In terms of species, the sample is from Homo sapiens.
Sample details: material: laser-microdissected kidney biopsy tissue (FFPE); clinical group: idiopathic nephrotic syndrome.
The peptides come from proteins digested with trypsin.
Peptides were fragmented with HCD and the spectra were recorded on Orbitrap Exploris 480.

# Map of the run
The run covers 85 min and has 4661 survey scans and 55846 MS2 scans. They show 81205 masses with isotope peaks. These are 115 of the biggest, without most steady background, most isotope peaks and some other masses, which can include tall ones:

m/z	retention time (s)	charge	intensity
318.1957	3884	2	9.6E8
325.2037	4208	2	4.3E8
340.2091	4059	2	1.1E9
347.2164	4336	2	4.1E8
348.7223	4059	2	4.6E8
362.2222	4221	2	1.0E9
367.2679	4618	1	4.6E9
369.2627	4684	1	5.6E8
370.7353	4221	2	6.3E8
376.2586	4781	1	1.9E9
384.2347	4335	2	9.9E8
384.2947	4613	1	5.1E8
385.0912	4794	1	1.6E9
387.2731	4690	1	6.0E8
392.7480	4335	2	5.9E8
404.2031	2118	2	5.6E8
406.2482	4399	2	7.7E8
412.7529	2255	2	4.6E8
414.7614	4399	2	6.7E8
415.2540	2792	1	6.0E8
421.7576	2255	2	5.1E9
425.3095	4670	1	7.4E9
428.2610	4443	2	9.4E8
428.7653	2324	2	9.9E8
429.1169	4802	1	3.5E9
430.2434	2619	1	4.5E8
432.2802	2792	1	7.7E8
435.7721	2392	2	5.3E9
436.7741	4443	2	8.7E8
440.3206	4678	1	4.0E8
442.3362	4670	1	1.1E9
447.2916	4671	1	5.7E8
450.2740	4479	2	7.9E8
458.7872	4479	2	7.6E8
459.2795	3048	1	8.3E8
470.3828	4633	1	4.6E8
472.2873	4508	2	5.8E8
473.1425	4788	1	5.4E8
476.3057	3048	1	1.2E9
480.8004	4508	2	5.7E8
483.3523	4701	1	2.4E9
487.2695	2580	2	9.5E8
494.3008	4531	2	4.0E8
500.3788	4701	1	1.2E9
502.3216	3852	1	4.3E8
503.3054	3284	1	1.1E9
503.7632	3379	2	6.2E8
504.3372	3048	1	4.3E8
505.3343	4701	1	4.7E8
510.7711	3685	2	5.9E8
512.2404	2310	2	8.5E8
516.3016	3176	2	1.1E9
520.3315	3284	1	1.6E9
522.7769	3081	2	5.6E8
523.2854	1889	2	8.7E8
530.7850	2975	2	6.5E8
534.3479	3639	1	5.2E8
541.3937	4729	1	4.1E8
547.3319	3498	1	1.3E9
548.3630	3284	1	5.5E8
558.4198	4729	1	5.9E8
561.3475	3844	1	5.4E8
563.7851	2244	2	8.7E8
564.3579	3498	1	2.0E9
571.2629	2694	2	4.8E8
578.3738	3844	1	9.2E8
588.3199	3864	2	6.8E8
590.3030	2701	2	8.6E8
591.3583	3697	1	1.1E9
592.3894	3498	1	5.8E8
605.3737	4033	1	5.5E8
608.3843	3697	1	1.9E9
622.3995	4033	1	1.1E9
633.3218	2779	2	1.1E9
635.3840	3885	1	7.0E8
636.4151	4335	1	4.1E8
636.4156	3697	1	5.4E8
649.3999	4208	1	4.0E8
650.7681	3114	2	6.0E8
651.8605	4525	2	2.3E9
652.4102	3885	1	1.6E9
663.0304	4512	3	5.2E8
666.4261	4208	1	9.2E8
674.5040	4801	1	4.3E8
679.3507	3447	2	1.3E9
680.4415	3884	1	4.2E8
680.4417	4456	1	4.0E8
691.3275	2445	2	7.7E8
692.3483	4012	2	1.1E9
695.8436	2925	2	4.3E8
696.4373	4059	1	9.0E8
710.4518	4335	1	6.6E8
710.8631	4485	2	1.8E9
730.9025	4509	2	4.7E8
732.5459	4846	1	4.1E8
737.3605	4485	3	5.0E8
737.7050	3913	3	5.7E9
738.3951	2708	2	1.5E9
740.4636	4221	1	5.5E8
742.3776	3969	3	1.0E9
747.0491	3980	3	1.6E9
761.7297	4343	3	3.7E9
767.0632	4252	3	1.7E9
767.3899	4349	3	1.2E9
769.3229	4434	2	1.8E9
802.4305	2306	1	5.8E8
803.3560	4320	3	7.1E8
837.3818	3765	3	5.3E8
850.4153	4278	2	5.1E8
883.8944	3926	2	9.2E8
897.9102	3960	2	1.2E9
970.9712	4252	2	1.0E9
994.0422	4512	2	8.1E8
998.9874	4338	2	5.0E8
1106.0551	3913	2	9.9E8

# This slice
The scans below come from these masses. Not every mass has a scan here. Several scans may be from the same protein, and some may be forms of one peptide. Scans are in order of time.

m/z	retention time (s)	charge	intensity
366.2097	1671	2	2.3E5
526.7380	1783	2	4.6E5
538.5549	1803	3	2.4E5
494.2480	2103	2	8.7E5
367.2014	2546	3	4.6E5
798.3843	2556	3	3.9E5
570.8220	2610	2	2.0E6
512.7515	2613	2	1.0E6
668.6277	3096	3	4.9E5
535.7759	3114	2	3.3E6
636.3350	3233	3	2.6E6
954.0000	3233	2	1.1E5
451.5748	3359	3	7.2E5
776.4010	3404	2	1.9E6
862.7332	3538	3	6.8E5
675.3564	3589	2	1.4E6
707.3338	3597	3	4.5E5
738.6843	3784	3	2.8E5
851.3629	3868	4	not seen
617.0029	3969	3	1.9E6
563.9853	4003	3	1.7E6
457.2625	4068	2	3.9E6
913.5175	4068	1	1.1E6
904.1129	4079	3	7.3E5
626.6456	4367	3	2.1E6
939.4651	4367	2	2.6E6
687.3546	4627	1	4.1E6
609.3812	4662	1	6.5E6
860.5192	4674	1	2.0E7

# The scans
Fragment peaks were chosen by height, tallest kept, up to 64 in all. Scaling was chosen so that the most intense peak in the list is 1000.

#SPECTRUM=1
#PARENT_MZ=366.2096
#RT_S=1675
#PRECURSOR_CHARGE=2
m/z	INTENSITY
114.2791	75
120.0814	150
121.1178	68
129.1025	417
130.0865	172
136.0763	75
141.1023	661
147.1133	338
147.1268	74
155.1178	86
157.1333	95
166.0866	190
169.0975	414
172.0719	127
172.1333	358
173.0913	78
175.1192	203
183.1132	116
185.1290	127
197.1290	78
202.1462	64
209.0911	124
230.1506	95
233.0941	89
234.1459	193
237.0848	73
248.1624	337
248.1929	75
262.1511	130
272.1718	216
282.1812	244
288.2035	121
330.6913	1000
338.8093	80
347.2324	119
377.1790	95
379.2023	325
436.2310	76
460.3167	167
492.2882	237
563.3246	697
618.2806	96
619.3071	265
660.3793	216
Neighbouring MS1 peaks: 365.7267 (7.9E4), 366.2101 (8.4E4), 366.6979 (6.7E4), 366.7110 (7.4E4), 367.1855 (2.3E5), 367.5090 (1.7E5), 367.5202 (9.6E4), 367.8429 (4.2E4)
Interpretation: APALMTK, 99%
Source protein: Dehydrogenase/reductase SDR family member 4 (DHRS4, Q9BTZ2) (or a close relative)
Assigned peaks:
  129.1025 y1-18
  130.0865 y1-17
  141.1023 a2
  147.1133 y1
  157.1333 int(AL-28)
  169.0975 b2
  185.1290 int(AL)
  230.1506 y2-18
  233.0941 int(MT)
  248.1624 y2
  282.1812 int(PAL)
  330.6913 y6^2
  379.2023 y3
  492.2882 y4
  563.3246 y5
  660.3793 y6

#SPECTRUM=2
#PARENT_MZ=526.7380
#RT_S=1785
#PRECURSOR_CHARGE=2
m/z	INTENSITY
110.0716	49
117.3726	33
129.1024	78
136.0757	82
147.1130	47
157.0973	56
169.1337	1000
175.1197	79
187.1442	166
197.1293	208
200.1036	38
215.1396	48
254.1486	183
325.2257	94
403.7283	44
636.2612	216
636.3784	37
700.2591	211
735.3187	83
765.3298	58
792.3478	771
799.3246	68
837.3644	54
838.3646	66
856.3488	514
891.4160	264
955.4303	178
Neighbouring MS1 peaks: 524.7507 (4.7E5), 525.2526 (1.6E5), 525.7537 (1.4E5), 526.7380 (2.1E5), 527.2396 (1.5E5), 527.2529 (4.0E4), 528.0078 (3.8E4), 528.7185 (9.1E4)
Interpretation: PVGVC(+57.02)SM(+15.99)MR, 55%; alternatively PVGVC(+57.02)SMM(+15.99)R, 45%
Too few site-determining ions to place the modification firmly.
Source protein: Guanidino acid hydrolase, mitochondrial (AGMAT, Q9BSE5)
Assigned peaks (first sequence):
  129.1024 int(VG-28)
  157.0973 int(VG)
  169.1337 a2
  175.1197 y1
  197.1293 b2
  254.1486 b3
  636.2612 y5-64
  700.2591 y5
  792.3478 y7-64
  799.3246 y6
  856.3488 y7
  891.4160 y8-64
  955.4303 y8

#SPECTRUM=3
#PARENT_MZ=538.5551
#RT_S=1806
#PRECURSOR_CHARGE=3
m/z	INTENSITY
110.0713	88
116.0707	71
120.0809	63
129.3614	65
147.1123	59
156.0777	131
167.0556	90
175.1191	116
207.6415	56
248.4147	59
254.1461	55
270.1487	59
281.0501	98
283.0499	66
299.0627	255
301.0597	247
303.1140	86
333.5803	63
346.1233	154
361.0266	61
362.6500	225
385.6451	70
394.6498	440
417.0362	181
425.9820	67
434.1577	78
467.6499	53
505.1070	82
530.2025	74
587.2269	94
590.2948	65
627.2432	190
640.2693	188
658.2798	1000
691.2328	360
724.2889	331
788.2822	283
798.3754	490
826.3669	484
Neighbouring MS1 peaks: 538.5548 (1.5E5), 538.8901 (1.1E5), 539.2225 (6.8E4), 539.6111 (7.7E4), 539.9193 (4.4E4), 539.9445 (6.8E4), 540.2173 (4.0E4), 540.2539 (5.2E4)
Interpretation: ERDEAGPAPPC(+57.02)MM(+15.99)H, 80%; alternatively ERDEAGPAPPC(+57.02)M(+15.99)MH, 10%
Too few site-determining ions to place the modification firmly.
Source protein: Tubulointerstitial nephritis antigen-like (TINAGL1, Q9GZM7)
Assigned peaks (first sequence):
  110.0713 imm H
  156.0777 y1
  303.1140 y2
  346.1233 y5^2
  362.6500 y6-64^2
  394.6498 y6^2
  434.1577 y3
  627.2432 y5-64
  640.2693 b6-18
  658.2798 b6
  691.2328 y5
  724.2889 y6-64
  788.2822 y6
  798.3754 a8
  826.3669 b8

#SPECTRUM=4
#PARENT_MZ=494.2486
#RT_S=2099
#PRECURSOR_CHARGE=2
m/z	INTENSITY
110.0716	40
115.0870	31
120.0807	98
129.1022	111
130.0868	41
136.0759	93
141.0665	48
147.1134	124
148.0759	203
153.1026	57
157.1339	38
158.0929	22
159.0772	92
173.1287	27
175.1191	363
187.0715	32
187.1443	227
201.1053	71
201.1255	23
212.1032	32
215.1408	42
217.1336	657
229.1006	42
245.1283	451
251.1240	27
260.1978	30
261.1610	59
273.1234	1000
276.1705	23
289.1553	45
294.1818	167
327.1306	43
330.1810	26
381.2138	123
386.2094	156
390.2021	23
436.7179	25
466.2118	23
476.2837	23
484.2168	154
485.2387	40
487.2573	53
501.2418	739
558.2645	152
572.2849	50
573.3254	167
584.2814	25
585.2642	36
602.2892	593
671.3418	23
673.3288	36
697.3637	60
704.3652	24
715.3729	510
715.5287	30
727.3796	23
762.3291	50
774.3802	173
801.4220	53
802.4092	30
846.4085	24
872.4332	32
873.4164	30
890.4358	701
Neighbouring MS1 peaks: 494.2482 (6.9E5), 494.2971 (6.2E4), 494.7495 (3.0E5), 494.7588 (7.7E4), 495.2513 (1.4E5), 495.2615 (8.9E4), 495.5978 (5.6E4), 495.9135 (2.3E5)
Interpretation: GNTLTYYR, 70%; alternatively GTNLTYYR, 15%
Two adjacent residues could be the other way round.
Source protein: Complement component C9 (C9, P02748), if the peptide is right
Assigned peaks (first sequence):
  136.0759 imm Y
  158.0929 y1-17
  175.1191 y1
  187.1443 int(TL-28)
  215.1408 int(TL)
  245.1283 a3
  273.1234 b3
  386.2094 b4
  484.2168 y3-17
  485.2387 parent-18^2
  487.2573 b5
  501.2418 y3
  584.2814 y4-18
  585.2642 y4-17
  602.2892 y4
  697.3637 y5-18
  715.3729 y5

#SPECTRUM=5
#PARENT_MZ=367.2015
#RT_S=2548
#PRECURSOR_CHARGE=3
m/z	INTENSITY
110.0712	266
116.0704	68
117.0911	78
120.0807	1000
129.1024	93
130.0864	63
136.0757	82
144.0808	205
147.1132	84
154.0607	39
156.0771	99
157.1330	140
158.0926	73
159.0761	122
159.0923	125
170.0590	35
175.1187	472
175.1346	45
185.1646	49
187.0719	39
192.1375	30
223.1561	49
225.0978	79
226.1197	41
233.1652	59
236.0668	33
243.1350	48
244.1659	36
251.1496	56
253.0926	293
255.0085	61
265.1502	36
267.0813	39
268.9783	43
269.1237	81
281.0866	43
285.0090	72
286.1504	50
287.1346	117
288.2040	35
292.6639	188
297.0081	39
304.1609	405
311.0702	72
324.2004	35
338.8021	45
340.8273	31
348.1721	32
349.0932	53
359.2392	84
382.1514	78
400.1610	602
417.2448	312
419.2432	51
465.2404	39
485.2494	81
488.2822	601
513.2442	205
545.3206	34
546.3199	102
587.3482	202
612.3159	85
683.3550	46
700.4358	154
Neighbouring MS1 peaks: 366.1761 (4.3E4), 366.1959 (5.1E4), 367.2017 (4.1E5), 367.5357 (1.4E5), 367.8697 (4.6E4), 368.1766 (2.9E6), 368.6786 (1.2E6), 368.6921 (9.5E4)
Interpretation: FDHLVAIER, 99%
Source protein: D-glutamate cyclase, mitochondrial (DGLUCY, Q7Z3D6)
Assigned peaks:
  110.0712 imm H
  120.0807 imm F
  158.0926 y1-17
  175.1187 y1
  223.1561 int(HL-28)
  225.0978 int(DH-28)
  243.1350 int(IE)
  251.1496 int(HL)
  253.0926 int(DH)
  286.1504 y2-18
  287.1346 y2-17
  304.1609 y2
  382.1514 b3-18
  400.1610 b3
  417.2448 y3
  485.2494 a4
  488.2822 y4
  513.2442 b4
  587.3482 y5
  612.3159 b5
  683.3550 b6
  700.4358 y6

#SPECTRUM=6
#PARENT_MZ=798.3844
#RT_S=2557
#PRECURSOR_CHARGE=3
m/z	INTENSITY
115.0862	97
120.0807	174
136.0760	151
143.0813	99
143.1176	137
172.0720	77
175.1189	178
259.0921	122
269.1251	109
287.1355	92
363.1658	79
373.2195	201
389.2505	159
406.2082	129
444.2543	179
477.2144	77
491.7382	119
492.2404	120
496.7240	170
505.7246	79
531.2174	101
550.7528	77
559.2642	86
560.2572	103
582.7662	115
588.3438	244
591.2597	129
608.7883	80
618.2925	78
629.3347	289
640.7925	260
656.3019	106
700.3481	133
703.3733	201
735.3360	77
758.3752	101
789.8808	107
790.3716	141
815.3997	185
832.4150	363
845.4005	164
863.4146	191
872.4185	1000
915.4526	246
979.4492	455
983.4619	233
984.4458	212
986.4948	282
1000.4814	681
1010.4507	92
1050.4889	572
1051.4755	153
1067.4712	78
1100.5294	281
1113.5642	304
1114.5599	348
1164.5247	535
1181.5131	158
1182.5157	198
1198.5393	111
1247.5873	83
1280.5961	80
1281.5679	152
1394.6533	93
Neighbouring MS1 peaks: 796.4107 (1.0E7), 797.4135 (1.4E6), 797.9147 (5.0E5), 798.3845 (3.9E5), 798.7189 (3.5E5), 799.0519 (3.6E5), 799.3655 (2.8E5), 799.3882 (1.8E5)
Interpretation: EEVK(+14.02)EAYM(+15.99)GNVLQGGEGQAPTR, 55%; alternatively EEVKE(+14.02)AYM(+15.99)GNVLQGGEGQAPTR, 25%
Too few site-determining ions to place the modification firmly.
Source protein: Acetyl-CoA acetyltransferase, mitochondrial (ACAT1, P24752)
Assigned peaks (first sequence):
  136.0760 imm Y
  172.0720 int(GN)
  175.1189 y1
  259.0921 b2
  373.2195 y3
  444.2543 y4
  491.7382 y10-18^2
  492.2404 y10-18^2 iso1
  496.7240 b8-18^2
  505.7246 b8^2
  591.2597 b10^2
  629.3347 y6
  640.7925 b11^2
  700.3481 b6
  758.3752 y7
  789.8808 b14^2
  815.3997 y8
  845.4005 b7-18
  863.4146 b7
  872.4185 y9
  983.4619 y10-17
  1000.4814 y10
  1010.4507 b8
  1050.4889 b20-18^2
  1067.4712 b9
  1113.5642 y11
  1114.5599 y11 iso1
  1181.5131 b10
  1182.5157 b10 iso1
  1280.5961 b11

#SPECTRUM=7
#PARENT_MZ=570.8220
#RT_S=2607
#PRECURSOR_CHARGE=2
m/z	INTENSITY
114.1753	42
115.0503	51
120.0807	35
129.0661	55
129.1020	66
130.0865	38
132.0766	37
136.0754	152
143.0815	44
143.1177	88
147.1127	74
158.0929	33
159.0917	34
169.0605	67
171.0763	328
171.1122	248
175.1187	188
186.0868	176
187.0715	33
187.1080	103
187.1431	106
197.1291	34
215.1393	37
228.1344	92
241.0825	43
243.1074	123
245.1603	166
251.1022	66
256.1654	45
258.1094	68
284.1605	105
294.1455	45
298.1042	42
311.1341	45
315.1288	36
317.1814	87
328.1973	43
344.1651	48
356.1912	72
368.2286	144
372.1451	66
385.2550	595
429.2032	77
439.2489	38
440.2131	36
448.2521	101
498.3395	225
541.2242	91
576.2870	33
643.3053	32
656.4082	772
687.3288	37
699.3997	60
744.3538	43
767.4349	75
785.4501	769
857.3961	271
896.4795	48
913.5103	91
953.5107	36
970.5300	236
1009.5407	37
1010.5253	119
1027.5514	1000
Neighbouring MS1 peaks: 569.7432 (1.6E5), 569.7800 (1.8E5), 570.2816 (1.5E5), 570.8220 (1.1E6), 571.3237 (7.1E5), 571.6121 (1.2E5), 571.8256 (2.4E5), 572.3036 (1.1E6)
Interpretation: IGGQESALPLR, 99%
Source protein: 2-oxoglutarate dehydrogenase complex component E1 (OGDH, Q02218)
Assigned peaks:
  115.0503 int(GG)
  143.1177 a2
  158.0929 y1-17
  171.1122 b2
  175.1187 y1
  186.0868 int(GQ)
  228.1344 b3
  243.1074 int(GGQ)
  258.1094 int(QE)
  315.1288 int(GQE)
  328.1973 a4
  356.1912 b4
  368.2286 y3-17
  385.2550 y3
  448.2521 y8-18^2
  498.3395 y4
  643.3053 b7
  656.4082 y6
  767.4349 y7-18
  785.4501 y7
  896.4795 y8-17
  913.5103 y8
  953.5107 y9-17
  970.5300 y9
  1009.5407 y10-18
  1010.5253 y10-17
  1027.5514 y10

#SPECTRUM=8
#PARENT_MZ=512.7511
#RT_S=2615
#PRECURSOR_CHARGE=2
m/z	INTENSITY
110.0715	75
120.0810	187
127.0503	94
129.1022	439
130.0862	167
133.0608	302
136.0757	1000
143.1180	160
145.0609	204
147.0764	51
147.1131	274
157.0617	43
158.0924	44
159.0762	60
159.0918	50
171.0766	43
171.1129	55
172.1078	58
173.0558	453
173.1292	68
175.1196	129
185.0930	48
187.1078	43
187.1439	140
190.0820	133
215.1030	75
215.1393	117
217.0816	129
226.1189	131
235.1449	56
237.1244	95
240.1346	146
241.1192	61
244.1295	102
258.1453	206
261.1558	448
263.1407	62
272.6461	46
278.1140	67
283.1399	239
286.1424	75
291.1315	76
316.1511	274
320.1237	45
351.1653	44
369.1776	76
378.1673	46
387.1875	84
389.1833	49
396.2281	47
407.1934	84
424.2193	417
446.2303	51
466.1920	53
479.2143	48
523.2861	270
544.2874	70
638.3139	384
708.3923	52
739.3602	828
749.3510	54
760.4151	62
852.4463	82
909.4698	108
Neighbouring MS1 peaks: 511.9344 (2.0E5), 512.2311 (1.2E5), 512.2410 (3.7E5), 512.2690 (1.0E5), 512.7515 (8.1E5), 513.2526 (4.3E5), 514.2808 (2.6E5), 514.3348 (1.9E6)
Interpretation: DGLTDVYNK, 99%
Source protein: Acetyl-CoA acetyltransferase, mitochondrial (ACAT1, P24752)
Assigned peaks:
  129.1022 y1-18
  130.0862 y1-17
  136.0757 imm Y
  143.1180 int(GL-28)
  145.0609 a2
  147.1131 y1
  171.1129 int(GL)
  173.0558 b2
  187.1078 int(DV-28)
  187.1439 int(LT-28)
  215.1030 int(DV)
  215.1393 int(LT)
  217.0816 int(TD)
  235.1449 int(VY-28)
  244.1295 y2-17
  258.1453 a3
  261.1558 y2
  263.1407 int(VY)
  278.1140 int(YN)
  286.1424 b3
  316.1511 int(TDV)
  369.1776 b4-18
  378.1673 int(DVY)
  387.1875 b4
  407.1934 y3-17
  424.2193 y3
  446.2303 y8-18^2
  479.2143 int(TDVY)
  523.2861 y4
  638.3139 y5
  739.3602 y6
  852.4463 y7
  909.4698 y8

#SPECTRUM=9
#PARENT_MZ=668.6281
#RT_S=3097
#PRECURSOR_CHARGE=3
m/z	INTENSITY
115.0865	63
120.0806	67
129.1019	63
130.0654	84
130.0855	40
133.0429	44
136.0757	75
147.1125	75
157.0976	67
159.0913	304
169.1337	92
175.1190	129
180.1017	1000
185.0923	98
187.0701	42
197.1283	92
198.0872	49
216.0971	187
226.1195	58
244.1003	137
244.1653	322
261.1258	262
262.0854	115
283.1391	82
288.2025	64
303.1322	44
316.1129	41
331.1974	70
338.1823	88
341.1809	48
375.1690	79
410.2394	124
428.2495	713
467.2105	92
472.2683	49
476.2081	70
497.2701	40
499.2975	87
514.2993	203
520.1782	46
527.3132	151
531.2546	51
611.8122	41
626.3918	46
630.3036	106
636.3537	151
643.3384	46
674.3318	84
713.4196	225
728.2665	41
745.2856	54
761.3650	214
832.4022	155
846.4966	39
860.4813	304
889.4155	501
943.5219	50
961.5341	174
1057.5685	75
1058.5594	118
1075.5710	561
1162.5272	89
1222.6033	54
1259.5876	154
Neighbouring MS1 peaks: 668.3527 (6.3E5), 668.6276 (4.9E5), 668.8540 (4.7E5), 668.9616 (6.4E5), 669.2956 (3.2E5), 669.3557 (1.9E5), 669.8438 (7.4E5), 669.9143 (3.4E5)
Interpretation: SQSC(+57.02)GPQPSWGASC(+57.02)PELR, 99%
Source protein: Keratinocyte proline-rich protein (KPRP, Q5T749) (or a close relative), a common contaminant
Assigned peaks:
  133.0429 imm C(cam)
  159.0913 imm W
  175.1190 y1
  198.0872 b2-18
  216.0971 b2
  283.1391 int(GPQ)
  288.2025 y2
  303.1322 b3
  497.2701 y4-17
  514.2993 y4
  520.1782 b5
  630.3036 y11^2
  674.3318 y5
  728.2665 b7-17
  745.2856 b7
  761.3650 y6
  832.4022 y7
  889.4155 y8
  1162.5272 y10
  1259.5876 y11

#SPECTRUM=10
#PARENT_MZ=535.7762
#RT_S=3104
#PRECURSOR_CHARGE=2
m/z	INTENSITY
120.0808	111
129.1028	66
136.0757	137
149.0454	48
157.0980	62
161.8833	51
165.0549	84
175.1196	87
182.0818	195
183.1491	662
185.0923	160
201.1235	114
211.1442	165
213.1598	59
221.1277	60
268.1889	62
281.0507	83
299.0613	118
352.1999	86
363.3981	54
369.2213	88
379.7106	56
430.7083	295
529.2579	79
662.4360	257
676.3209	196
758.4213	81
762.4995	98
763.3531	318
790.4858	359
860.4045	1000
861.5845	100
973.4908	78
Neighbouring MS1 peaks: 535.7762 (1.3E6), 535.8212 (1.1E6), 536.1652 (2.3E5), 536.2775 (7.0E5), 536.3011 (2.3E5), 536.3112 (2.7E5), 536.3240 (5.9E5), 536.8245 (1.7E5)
Interpretation: PLPSFC(+57.02)PPR, 99%
Source protein: Keratinocyte proline-rich protein (KPRP, Q5T749) (or a close relative), a common contaminant
Assigned peaks:
  120.0808 imm F
  157.0980 int(PS-28)
  175.1196 y1
  183.1491 a2
  185.0923 int(PS)
  211.1442 b2
  352.1999 y3-17
  369.2213 y3
  430.7083 y7^2
  529.2579 y4
  676.3209 y5
  763.3531 y6
  860.4045 y7
  973.4908 y8

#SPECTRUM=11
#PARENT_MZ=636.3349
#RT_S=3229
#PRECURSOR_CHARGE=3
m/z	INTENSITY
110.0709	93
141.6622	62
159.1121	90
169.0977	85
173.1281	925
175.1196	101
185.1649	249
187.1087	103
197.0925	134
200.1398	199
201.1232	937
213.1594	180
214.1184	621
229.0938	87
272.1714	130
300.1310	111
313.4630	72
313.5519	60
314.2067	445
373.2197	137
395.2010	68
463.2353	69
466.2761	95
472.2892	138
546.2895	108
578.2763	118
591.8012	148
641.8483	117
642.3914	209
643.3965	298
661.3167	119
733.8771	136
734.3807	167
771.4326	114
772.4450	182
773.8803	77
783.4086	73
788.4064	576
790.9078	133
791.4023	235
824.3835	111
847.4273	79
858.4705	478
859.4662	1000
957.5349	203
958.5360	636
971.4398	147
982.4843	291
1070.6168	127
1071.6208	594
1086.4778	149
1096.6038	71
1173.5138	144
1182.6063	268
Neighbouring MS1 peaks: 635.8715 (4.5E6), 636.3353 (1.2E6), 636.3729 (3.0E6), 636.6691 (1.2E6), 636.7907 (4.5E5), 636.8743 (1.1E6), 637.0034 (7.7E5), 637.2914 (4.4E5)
Interpretation: VNINGGAVSLGHPIGMSGAR, 90%
Source protein: Acetyl-CoA acetyltransferase, mitochondrial (ACAT1, P24752)
Assigned peaks:
  110.0709 imm H
  175.1196 y1
  197.0925 b2-17
  214.1184 b2
  229.0938 int(NGG)
  300.1310 int(NGGA)
  395.2010 int(SLGH)
  463.2353 y9^2
  578.2763 y6
  591.8012 y12^2
  733.8771 y16^2
  734.3807 y16^2 iso1
  788.4064 y8
  790.9078 y17^2
  791.4023 y17^2 iso1
  847.4273 y18^2
  982.4843 y10
  1182.6063 y12
Further peaks fit a co-eluting peptide: TVLVSEGIVTPR (2+), giving b2 201.1232, y2 272.1714, b3 314.2067, y3 373.2197, y4 472.2892, y6 642.3914, y7 771.4326, y8 858.4705, y9 957.5349, y10 1070.6168

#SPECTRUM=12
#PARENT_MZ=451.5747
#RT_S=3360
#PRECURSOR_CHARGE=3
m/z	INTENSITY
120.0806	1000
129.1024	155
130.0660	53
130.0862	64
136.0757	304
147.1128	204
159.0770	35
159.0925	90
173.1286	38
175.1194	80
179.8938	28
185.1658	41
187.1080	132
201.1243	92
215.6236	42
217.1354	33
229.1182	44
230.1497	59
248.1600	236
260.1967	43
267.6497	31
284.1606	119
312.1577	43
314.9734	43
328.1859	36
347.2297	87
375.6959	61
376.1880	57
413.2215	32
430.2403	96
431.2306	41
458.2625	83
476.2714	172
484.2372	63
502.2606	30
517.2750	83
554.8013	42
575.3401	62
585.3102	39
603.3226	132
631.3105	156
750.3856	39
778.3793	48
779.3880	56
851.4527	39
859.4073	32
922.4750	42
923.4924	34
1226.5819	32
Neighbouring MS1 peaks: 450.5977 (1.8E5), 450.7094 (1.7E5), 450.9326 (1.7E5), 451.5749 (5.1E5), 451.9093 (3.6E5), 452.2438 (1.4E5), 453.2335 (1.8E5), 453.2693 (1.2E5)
Interpretation: FPK(+58.01)AEFVEVTK, 75%
Source protein: Albumin (ALB, P02769, Bos taurus), a common contaminant, if the peptide is right
Assigned peaks:
  120.0806 imm F
  129.1024 y1-18
  130.0862 y1-17
  147.1128 y1
  173.1286 int(VT-28)
  201.1243 int(VT)
  217.1354 a2
  229.1182 int(VE)
  230.1497 y2-18
  248.1600 y2
  284.1606 int(PK(+58.01))
  328.1859 int(VEV)
  347.2297 y3
  376.1880 int(EFV)
  413.2215 b3-18
  431.2306 b3
  458.2625 y4-18
  476.2714 y4
  484.2372 int(PK(+58.01)AE)
  502.2606 b4
  554.8013 y9^2
  575.3401 y5
  603.3226 y10^2
  631.3105 b5
  750.3856 a6
  778.3793 b6
  851.4527 y7
  922.4750 y8

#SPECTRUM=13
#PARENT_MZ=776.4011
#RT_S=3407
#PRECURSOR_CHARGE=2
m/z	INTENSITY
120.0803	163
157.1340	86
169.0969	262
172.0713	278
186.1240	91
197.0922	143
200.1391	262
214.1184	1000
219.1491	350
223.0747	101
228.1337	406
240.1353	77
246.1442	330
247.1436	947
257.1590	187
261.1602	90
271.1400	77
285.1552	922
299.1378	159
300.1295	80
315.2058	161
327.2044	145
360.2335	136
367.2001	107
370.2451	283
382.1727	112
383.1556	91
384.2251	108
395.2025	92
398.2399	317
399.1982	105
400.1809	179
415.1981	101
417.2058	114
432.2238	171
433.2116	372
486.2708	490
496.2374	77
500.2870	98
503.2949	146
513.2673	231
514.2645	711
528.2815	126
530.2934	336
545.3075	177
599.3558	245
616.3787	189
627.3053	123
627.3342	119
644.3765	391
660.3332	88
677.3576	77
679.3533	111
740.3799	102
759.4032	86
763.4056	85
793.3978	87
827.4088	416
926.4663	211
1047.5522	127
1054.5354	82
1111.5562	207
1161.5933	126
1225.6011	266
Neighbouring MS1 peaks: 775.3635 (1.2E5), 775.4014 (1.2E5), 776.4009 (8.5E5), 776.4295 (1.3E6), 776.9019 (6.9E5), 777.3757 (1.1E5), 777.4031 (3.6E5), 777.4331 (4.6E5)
Against scan 11, this peptide measures about 355.20 Da lighter. Recurring here: that scan's b2. Shifted by that mass: scan 11's y8 to 433.2116 (y4 here), y12 to 827.4088 (y8 here).
Interpretation: VNINGGAVSLGHP(+15.99)IGM, 65%; alternatively VNINGGAVSLGHPIGM(+15.99), 35%
Too few site-determining ions to place the modification firmly.
Source protein: Acetyl-CoA acetyltransferase, mitochondrial (ACAT1, P24752)
Assigned peaks (first sequence):
  186.1240 a2
  197.0922 b2-17
  214.1184 b2
  228.1337 int(GAV)
  285.1552 int(ING)
  300.1295 int(NGGA)
  327.2044 b3
  395.2025 int(SLGH)
  399.1982 int(NING)
  415.1981 y4-18
  433.2116 y4
  740.3799 y7
  827.4088 y8
  1054.5354 y11
  1111.5562 y12
  1225.6011 y13

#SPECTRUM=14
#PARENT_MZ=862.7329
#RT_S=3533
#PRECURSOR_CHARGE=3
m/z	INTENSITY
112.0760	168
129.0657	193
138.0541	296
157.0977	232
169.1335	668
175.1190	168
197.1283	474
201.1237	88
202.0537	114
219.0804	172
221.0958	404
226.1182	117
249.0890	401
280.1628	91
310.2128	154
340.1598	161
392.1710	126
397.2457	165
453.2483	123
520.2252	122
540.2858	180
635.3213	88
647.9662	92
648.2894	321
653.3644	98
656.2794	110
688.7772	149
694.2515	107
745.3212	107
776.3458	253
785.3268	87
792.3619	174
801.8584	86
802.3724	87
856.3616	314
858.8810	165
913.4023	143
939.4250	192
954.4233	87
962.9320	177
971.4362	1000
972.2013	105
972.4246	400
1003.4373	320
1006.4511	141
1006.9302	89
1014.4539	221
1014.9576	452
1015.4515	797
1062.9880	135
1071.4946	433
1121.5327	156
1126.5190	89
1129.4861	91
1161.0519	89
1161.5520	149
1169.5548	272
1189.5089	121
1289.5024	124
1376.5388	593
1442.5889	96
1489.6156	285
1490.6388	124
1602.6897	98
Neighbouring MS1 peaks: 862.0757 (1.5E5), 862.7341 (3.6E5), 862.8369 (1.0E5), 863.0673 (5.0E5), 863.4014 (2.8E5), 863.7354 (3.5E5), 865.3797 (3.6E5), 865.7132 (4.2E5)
Interpretation: M(+15.99)TPVLSPQNLLSC(+57.02)DTHQQQGC(+57.02)R, 99%
Source protein: Tubulointerstitial nephritis antigen-like (TINAGL1, Q9GZM7)
Assigned peaks:
  169.1335 int(PV-28)
  175.1190 y1
  197.1283 int(PV)
  201.1237 int(LS)
  221.0958 a2
  226.1182 int(PQ)
  249.0890 b2
  310.2128 int(PVL)
  340.1598 int(PQN)
  392.1710 y3
  397.2457 int(PVLS)
  453.2483 int(PQNL)
  520.2252 y4
  540.2858 b5-18
  648.2894 y5
  653.3644 int(PQNLLS)
  688.7772 y11^2
  745.3212 y12^2
  776.3458 y6
  801.8584 y13^2
  858.8810 y14^2
  913.4023 y7
  962.9320 y16-17^2
  971.4362 y16^2
  1006.4511 y17-17^2
  1014.4539 y8
  1014.9576 y17^2
  1015.4515 y17^2 iso1
  1062.9880 y18-17^2
  1071.4946 y18^2
  1126.5190 b20^2
  1129.4861 y9
  1161.0519 y20-17^2
  1161.5520 y20-17^2 iso1
  1169.5548 y20^2
  1289.5024 y10
  1376.5388 y11
  1489.6156 y12
  1602.6897 y13

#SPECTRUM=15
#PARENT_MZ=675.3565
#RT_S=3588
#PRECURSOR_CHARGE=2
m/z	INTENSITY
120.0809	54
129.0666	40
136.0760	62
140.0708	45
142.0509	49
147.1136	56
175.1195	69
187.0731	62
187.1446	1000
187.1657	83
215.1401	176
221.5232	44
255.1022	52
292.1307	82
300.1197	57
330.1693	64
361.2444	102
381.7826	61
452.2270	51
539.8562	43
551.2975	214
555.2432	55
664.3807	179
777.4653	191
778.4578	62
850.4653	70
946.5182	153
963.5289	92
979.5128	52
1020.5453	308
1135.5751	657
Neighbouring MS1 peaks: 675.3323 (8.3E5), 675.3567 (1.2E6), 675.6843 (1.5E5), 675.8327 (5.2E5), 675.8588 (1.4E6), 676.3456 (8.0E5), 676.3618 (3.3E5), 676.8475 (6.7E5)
Interpretation: TLDGGELIVNYR, 99%
Source protein: Galactose mutarotase (GALM, Q96C23)
Assigned peaks:
  136.0760 imm Y
  175.1195 y1
  187.0731 int(GE)
  187.1446 a2
  215.1401 b2
  330.1693 b3
  452.2270 y3
  551.2975 y4
  555.2432 b6-18
  664.3807 y5
  777.4653 y6
  963.5289 y8
  1020.5453 y9
  1135.5751 y10

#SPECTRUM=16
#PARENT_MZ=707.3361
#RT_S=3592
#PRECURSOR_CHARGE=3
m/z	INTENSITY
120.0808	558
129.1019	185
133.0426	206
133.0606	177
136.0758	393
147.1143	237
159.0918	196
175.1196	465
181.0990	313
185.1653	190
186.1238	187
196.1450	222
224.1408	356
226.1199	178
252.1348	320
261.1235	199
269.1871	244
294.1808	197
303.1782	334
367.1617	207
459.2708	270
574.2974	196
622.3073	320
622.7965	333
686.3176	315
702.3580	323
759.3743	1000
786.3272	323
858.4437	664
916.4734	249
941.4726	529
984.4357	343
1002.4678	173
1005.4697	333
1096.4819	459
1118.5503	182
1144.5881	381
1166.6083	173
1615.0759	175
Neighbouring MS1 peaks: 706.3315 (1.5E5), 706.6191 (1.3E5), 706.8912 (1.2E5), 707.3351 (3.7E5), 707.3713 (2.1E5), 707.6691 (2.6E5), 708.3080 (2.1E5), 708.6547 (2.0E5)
Interpretation: QPLSSMC(+57.02)PTIM(+15.99)VGQDGQVR, 98%
Source protein: Glutathione hydrolase 1 proenzyme (GGT1, P19440) (or a close relative)
Assigned peaks:
  133.0426 imm C(cam)
  175.1196 y1
  226.1199 b2
  459.2708 y4
  574.2974 y5
  702.3580 y6
  759.3743 y7
  786.3272 b7-18
  858.4437 y8
  984.4357 b9-18
  1005.4697 y9
  1118.5503 y10

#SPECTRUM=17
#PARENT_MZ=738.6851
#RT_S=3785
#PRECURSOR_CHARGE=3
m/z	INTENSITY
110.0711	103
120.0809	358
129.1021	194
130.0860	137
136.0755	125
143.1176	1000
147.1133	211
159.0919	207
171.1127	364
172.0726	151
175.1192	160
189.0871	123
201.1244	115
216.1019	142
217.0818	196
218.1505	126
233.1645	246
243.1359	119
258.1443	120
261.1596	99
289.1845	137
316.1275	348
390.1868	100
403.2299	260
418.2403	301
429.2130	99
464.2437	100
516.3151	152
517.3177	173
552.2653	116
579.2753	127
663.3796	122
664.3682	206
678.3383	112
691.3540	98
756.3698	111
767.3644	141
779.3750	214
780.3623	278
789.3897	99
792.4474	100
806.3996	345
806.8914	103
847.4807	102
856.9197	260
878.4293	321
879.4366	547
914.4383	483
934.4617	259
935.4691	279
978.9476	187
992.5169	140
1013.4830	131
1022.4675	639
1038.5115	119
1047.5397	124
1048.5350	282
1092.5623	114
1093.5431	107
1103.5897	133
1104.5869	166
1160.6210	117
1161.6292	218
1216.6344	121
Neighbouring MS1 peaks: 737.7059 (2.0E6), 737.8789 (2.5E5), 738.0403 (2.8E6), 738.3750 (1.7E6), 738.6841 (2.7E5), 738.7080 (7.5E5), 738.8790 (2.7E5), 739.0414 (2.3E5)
Interpretation: GLSEDTTEETLK(+14.02)ESFDGSVR, 60%; alternatively GLSEDTTEETLKE(+14.02)SFDGSVR, 25%
Too few site-determining ions to place the modification firmly.
Source protein: Nucleolin (NCL, P19338)
Assigned peaks (first sequence):
  120.0809 imm F
  143.1176 a2
  171.1127 b2
  175.1192 y1
  258.1443 b3
  418.2403 y4
  691.3540 y12^2
  767.3644 y7
  806.3996 y14^2
  856.9197 y15^2
  914.4383 y16^2
  978.9476 y17^2
  1013.4830 y18-18^2
  1022.4675 y18^2
  1038.5115 y9

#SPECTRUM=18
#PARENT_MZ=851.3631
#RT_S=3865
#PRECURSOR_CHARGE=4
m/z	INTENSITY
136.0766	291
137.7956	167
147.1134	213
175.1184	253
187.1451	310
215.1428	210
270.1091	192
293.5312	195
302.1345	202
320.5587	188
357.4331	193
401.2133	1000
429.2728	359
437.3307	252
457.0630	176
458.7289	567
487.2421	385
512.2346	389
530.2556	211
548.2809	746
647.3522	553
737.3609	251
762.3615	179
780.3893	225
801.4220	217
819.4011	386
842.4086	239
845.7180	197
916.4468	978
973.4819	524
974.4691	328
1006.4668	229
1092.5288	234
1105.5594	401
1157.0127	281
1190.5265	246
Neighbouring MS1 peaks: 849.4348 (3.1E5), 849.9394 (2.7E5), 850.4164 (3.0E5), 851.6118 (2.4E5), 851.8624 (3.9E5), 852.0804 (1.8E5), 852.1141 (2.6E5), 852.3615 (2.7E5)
Interpretation: LDTEAPYC(+57.02)GPSSYNQGQESGAGC(+57.02)GPGDVFPER, 90%
Source protein: Keratinocyte proline-rich protein (KPRP, Q5T749) (or a close relative), a common contaminant
Assigned peaks:
  136.0766 imm Y
  175.1184 y1
  270.1091 int(PGD)
  302.1345 int(TEA)
  401.2133 y3
  458.7289 y8^2
  487.2421 y9^2
  512.2346 b5-18
  530.2556 b5
  548.2809 y4
  647.3522 y5
  819.4011 y7
  916.4468 y8
  973.4819 y9
  1190.5265 y11

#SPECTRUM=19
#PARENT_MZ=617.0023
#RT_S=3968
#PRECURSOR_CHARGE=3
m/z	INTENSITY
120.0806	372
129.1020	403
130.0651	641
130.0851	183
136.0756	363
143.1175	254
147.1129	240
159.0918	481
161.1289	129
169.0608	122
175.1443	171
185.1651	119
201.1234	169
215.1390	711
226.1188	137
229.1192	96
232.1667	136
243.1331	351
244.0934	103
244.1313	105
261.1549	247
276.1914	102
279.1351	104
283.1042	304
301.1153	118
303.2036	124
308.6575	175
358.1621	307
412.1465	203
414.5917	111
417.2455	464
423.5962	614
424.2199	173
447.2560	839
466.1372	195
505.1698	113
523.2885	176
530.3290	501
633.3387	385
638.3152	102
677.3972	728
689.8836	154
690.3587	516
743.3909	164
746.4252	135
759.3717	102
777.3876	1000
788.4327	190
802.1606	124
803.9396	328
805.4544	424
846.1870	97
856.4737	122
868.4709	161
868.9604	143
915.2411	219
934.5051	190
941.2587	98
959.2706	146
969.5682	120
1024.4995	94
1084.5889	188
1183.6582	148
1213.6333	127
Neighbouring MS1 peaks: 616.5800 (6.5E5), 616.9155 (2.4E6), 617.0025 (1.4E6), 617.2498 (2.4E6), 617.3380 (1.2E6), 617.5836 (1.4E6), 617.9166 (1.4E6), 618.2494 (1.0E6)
Relative to scan 8, this peptide measures about 824.50 Da heavier. Shared peaks include scan 8's y1, y2, y3, y4 and y5.
Interpretation: LEDLIVK(+14.02)DGLTDVYNK, 85%
Source protein: Acetyl-CoA acetyltransferase, mitochondrial (ACAT1, P24752)
Assigned peaks:
  129.1020 y1-18
  130.0851 y1-17
  136.0756 imm Y
  147.1129 y1
  215.1390 a2
  243.1331 b2
  244.1313 y2-17
  261.1549 y2
  358.1621 b3
  424.2199 y3
  523.2885 y4
  633.3387 y11^2
  638.3152 y5
  689.8836 y12^2
  746.4252 y13^2
  803.9396 y14^2
  1024.4995 y9

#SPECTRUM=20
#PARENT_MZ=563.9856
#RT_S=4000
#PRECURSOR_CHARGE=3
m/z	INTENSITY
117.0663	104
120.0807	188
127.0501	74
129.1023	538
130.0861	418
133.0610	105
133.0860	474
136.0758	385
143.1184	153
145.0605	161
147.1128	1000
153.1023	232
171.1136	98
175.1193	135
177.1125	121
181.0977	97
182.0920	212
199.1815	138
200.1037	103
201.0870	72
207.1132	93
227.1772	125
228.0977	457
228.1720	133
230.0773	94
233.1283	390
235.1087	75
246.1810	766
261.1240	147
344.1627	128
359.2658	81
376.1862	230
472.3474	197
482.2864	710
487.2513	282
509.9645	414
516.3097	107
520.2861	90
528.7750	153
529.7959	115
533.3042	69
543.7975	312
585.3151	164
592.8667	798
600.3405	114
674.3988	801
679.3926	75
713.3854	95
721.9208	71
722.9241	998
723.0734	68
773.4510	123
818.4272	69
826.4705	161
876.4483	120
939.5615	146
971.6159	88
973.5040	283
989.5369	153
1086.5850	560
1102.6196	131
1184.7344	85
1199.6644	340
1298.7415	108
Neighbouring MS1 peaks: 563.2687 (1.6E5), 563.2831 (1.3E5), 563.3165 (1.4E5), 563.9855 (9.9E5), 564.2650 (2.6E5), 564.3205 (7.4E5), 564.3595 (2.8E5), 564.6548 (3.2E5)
Interpretation: GSTPYGGVK(+14.02)LEDLIVK, 50%; alternatively GSTPYGGVKLE(+14.02)DLIVK, 20%; alternatively GSTPYGGVKLED(+14.02)LIVK, 15%
Too few site-determining ions to place the modification firmly.
Source protein: Acetyl-CoA acetyltransferase, mitochondrial (ACAT1, P24752)
Assigned peaks (first sequence):
  117.0663 a2
  127.0501 b2-18
  129.1023 y1-18
  130.0861 y1-17
  136.0758 imm Y
  145.0605 b2
  147.1128 y1
  199.1815 int(LI-28)
  227.1772 int(LI)
  228.0977 b3-18
  228.1720 y2-18
  233.1283 int(PY-28)
  246.1810 y2
  261.1240 int(PY)
  359.2658 y3
  472.3474 y4
  482.2864 y13^3
  592.8667 y11^2
  674.3988 y12^2
  722.9241 y13^2
  773.4510 y14^2
  971.6159 y8
  1184.7344 y11

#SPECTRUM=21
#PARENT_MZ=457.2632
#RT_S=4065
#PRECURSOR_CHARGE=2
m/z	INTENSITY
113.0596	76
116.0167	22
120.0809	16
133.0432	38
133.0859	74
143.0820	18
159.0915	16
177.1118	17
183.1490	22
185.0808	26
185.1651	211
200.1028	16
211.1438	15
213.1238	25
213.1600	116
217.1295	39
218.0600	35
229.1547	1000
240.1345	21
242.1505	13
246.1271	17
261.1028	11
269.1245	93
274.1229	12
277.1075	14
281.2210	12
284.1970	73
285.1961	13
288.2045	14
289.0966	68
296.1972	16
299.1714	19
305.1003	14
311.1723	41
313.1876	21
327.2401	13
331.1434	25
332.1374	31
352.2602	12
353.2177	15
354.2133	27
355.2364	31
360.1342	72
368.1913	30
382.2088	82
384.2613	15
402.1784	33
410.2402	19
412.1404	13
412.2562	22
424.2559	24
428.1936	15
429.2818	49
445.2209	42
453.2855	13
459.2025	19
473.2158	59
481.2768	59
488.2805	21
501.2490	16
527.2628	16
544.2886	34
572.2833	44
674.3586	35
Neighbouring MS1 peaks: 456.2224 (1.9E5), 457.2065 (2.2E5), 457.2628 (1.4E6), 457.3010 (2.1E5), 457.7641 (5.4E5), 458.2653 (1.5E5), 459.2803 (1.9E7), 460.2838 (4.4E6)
Interpretation: IVAAGC(+57.02)IPL, 99%
Source protein: Guanidino acid hydrolase, mitochondrial (AGMAT, Q9BSE5)
Assigned peaks:
  133.0432 imm C(cam)
  143.0820 int(AA)
  185.1651 a2
  200.1028 int(AAG)
  211.1438 y2-18
  213.1600 b2
  218.0600 int(GC(+57.02))
  229.1547 y2
  242.1505 int(VAA)
  246.1271 int(C(+57.02)I-28)
  274.1229 int(C(+57.02)I)
  284.1970 b3
  289.0966 int(AGC(+57.02))
  299.1714 int(VAAG)
  327.2401 a4
  331.1434 int(GC(+57.02)I)
  355.2364 b4
  360.1342 int(AAGC(+57.02))
  384.2613 a5
  402.1784 int(AGC(+57.02)I)
  412.2562 b5
  428.1936 int(GC(+57.02)IP)
  544.2886 a6
  572.2833 b6

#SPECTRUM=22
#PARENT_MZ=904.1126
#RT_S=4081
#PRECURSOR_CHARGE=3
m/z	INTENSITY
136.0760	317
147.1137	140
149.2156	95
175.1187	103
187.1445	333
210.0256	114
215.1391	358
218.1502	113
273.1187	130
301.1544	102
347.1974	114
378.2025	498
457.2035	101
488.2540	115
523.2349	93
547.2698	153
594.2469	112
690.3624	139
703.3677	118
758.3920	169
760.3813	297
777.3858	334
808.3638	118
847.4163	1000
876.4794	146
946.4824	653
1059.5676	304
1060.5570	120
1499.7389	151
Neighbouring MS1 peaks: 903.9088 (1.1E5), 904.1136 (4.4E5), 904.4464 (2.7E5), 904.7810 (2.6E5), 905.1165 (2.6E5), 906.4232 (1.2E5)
Interpretation: TIYISGQIGM(+15.99)DPSSGQLVSGGVAEEAK, 99%
Source protein: 2-iminobutanoate/2-iminopropanoate deaminase (RIDA, P52758)
Assigned peaks:
  136.0760 imm Y
  147.1137 y1
  187.1445 a2
  215.1391 b2
  218.1502 y2
  273.1187 int(SGQ)
  347.1974 y3
  378.2025 b3
  457.2035 int(PSSGQ)
  547.2698 y5
  703.3677 y7
  758.3920 y16^2
  760.3813 y8
  847.4163 y9
  876.4794 b8
  946.4824 y10
  1059.5676 y11

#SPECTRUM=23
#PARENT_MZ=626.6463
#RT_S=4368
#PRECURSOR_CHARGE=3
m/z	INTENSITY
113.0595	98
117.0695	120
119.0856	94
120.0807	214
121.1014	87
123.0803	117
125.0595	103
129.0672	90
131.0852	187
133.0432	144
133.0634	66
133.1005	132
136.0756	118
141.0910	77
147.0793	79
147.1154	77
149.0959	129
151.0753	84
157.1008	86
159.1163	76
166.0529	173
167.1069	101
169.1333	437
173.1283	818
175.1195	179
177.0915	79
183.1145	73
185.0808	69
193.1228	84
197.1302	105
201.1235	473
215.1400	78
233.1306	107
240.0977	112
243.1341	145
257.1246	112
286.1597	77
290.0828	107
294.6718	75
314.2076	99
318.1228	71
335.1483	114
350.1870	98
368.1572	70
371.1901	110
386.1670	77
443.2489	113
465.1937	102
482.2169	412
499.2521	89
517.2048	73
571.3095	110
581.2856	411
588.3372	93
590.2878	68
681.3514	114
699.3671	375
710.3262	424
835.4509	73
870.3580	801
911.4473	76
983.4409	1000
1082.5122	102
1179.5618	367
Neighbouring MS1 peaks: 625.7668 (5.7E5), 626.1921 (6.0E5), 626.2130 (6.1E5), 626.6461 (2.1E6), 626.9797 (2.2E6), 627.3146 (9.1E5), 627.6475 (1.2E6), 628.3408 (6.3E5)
Interpretation: TVIEQQPVLC(+57.02)EVFC(+57.02)R, 99%
Source protein: Glutathione hydrolase 1 proenzyme (GGT1, P19440) (or a close relative)
Assigned peaks:
  120.0807 imm F
  133.0432 imm C(cam)
  169.1333 int(PV-28)
  173.1283 a2
  175.1195 y1
  183.1145 b2-18
  197.1302 int(PV)
  201.1235 b2
  215.1400 int(IE-28)
  243.1341 int(IE)
  257.1246 int(QQ)
  290.0828 int(C(+57.02)E)
  314.2076 b3
  318.1228 y2-17
  335.1483 y2
  368.1572 int(EQQ-18)
  371.1901 int(IEQ)
  386.1670 int(EQQ)
  443.2489 b4
  465.1937 y3-17
  482.2169 y3
  499.2521 int(IEQQ)
  571.3095 b5
  581.2856 y4
  590.2878 y9^2
  681.3514 b6-18
  699.3671 b6
  710.3262 y5
  870.3580 y6
  983.4409 y7
  1082.5122 y8
  1179.5618 y9

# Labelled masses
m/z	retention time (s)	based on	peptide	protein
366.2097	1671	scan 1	APALMTK	DHRS4 (or a close relative)
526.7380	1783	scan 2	PVGVC(+57.02)SM(+15.99)MR (site uncertain)	AGMAT
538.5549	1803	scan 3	ERDEAGPAPPC(+57.02)MM(+15.99)H (site uncertain)	TINAGL1
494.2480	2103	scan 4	GNTLTYYR (uncertain)	C9, if the peptide is right
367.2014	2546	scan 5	FDHLVAIER	DGLUCY
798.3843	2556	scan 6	EEVK(+14.02)EAYM(+15.99)GNVLQGGEGQAPTR (site uncertain)	ACAT1
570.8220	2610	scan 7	IGGQESALPLR	OGDH
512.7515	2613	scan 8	DGLTDVYNK	ACAT1
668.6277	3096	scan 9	SQSC(+57.02)GPQPSWGASC(+57.02)PELR	KPRP (or a close relative), a contaminant
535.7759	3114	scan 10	PLPSFC(+57.02)PPR	KPRP (or a close relative), a contaminant
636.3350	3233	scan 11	VNINGGAVSLGHPIGMSGAR	ACAT1
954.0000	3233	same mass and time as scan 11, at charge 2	VNINGGAVSLGHPIGMSGAR	ACAT1
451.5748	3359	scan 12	FPK(+58.01)AEFVEVTK (uncertain)	ALB of Bos taurus, a contaminant, if the peptide is right
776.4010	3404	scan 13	VNINGGAVSLGHP(+15.99)IGM (site uncertain)	ACAT1
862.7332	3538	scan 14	M(+15.99)TPVLSPQNLLSC(+57.02)DTHQQQGC(+57.02)R	TINAGL1
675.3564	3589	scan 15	TLDGGELIVNYR	GALM
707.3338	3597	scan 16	QPLSSMC(+57.02)PTIM(+15.99)VGQDGQVR	GGT1 (or a close relative)
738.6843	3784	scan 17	GLSEDTTEETLK(+14.02)ESFDGSVR (site uncertain)	NCL
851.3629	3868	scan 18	LDTEAPYC(+57.02)GPSSYNQGQESGAGC(+57.02)GPGDVFPER	KPRP (or a close relative), a contaminant
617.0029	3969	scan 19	LEDLIVK(+14.02)DGLTDVYNK	ACAT1
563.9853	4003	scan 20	GSTPYGGVK(+14.02)LEDLIVK (site uncertain)	ACAT1
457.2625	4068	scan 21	IVAAGC(+57.02)IPL	AGMAT
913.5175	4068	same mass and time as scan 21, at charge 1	IVAAGC(+57.02)IPL	AGMAT
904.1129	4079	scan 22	TIYISGQIGM(+15.99)DPSSGQLVSGGVAEEAK	RIDA
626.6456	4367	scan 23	TVIEQQPVLC(+57.02)EVFC(+57.02)R	GGT1 (or a close relative)
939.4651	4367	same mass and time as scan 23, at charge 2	TVIEQQPVLC(+57.02)EVFC(+57.02)R	GGT1 (or a close relative)
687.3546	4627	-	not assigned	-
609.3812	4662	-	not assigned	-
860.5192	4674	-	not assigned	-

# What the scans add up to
- Scans 2 and 21: 2 peptides of Guanidino acid hydrolase, mitochondrial (AGMAT, Q9BSE5). These scans cover residues 53-61 and 148-156 of its 352 residues.
- Scans 3 and 14: 2 peptides of Tubulointerstitial nephritis antigen-like (TINAGL1, Q9GZM7). These scans cover residues 250-271 and 299-312 of its 467 residues.
- Scans 6, 8, 11, 13, 19 and 20: 6 peptides of Acetyl-CoA acetyltransferase, mitochondrial (ACAT1, P24752). These scans cover residues 84-105, 166-190 and 374-393 of its 427 residues.
- Scans 9, 10 and 18: 3 peptides of Keratinocyte proline-rich protein (KPRP, Q5T749), a common contaminant. These scans cover residues 354-371, 378-386 and 523-554 of its 579 residues.
- Scans 16 and 23: 2 peptides of Glutathione hydrolase 1 proenzyme (GGT1, P19440). These scans cover residues 183-197 and 448-466 of its 569 residues. Each could also come from a close relative.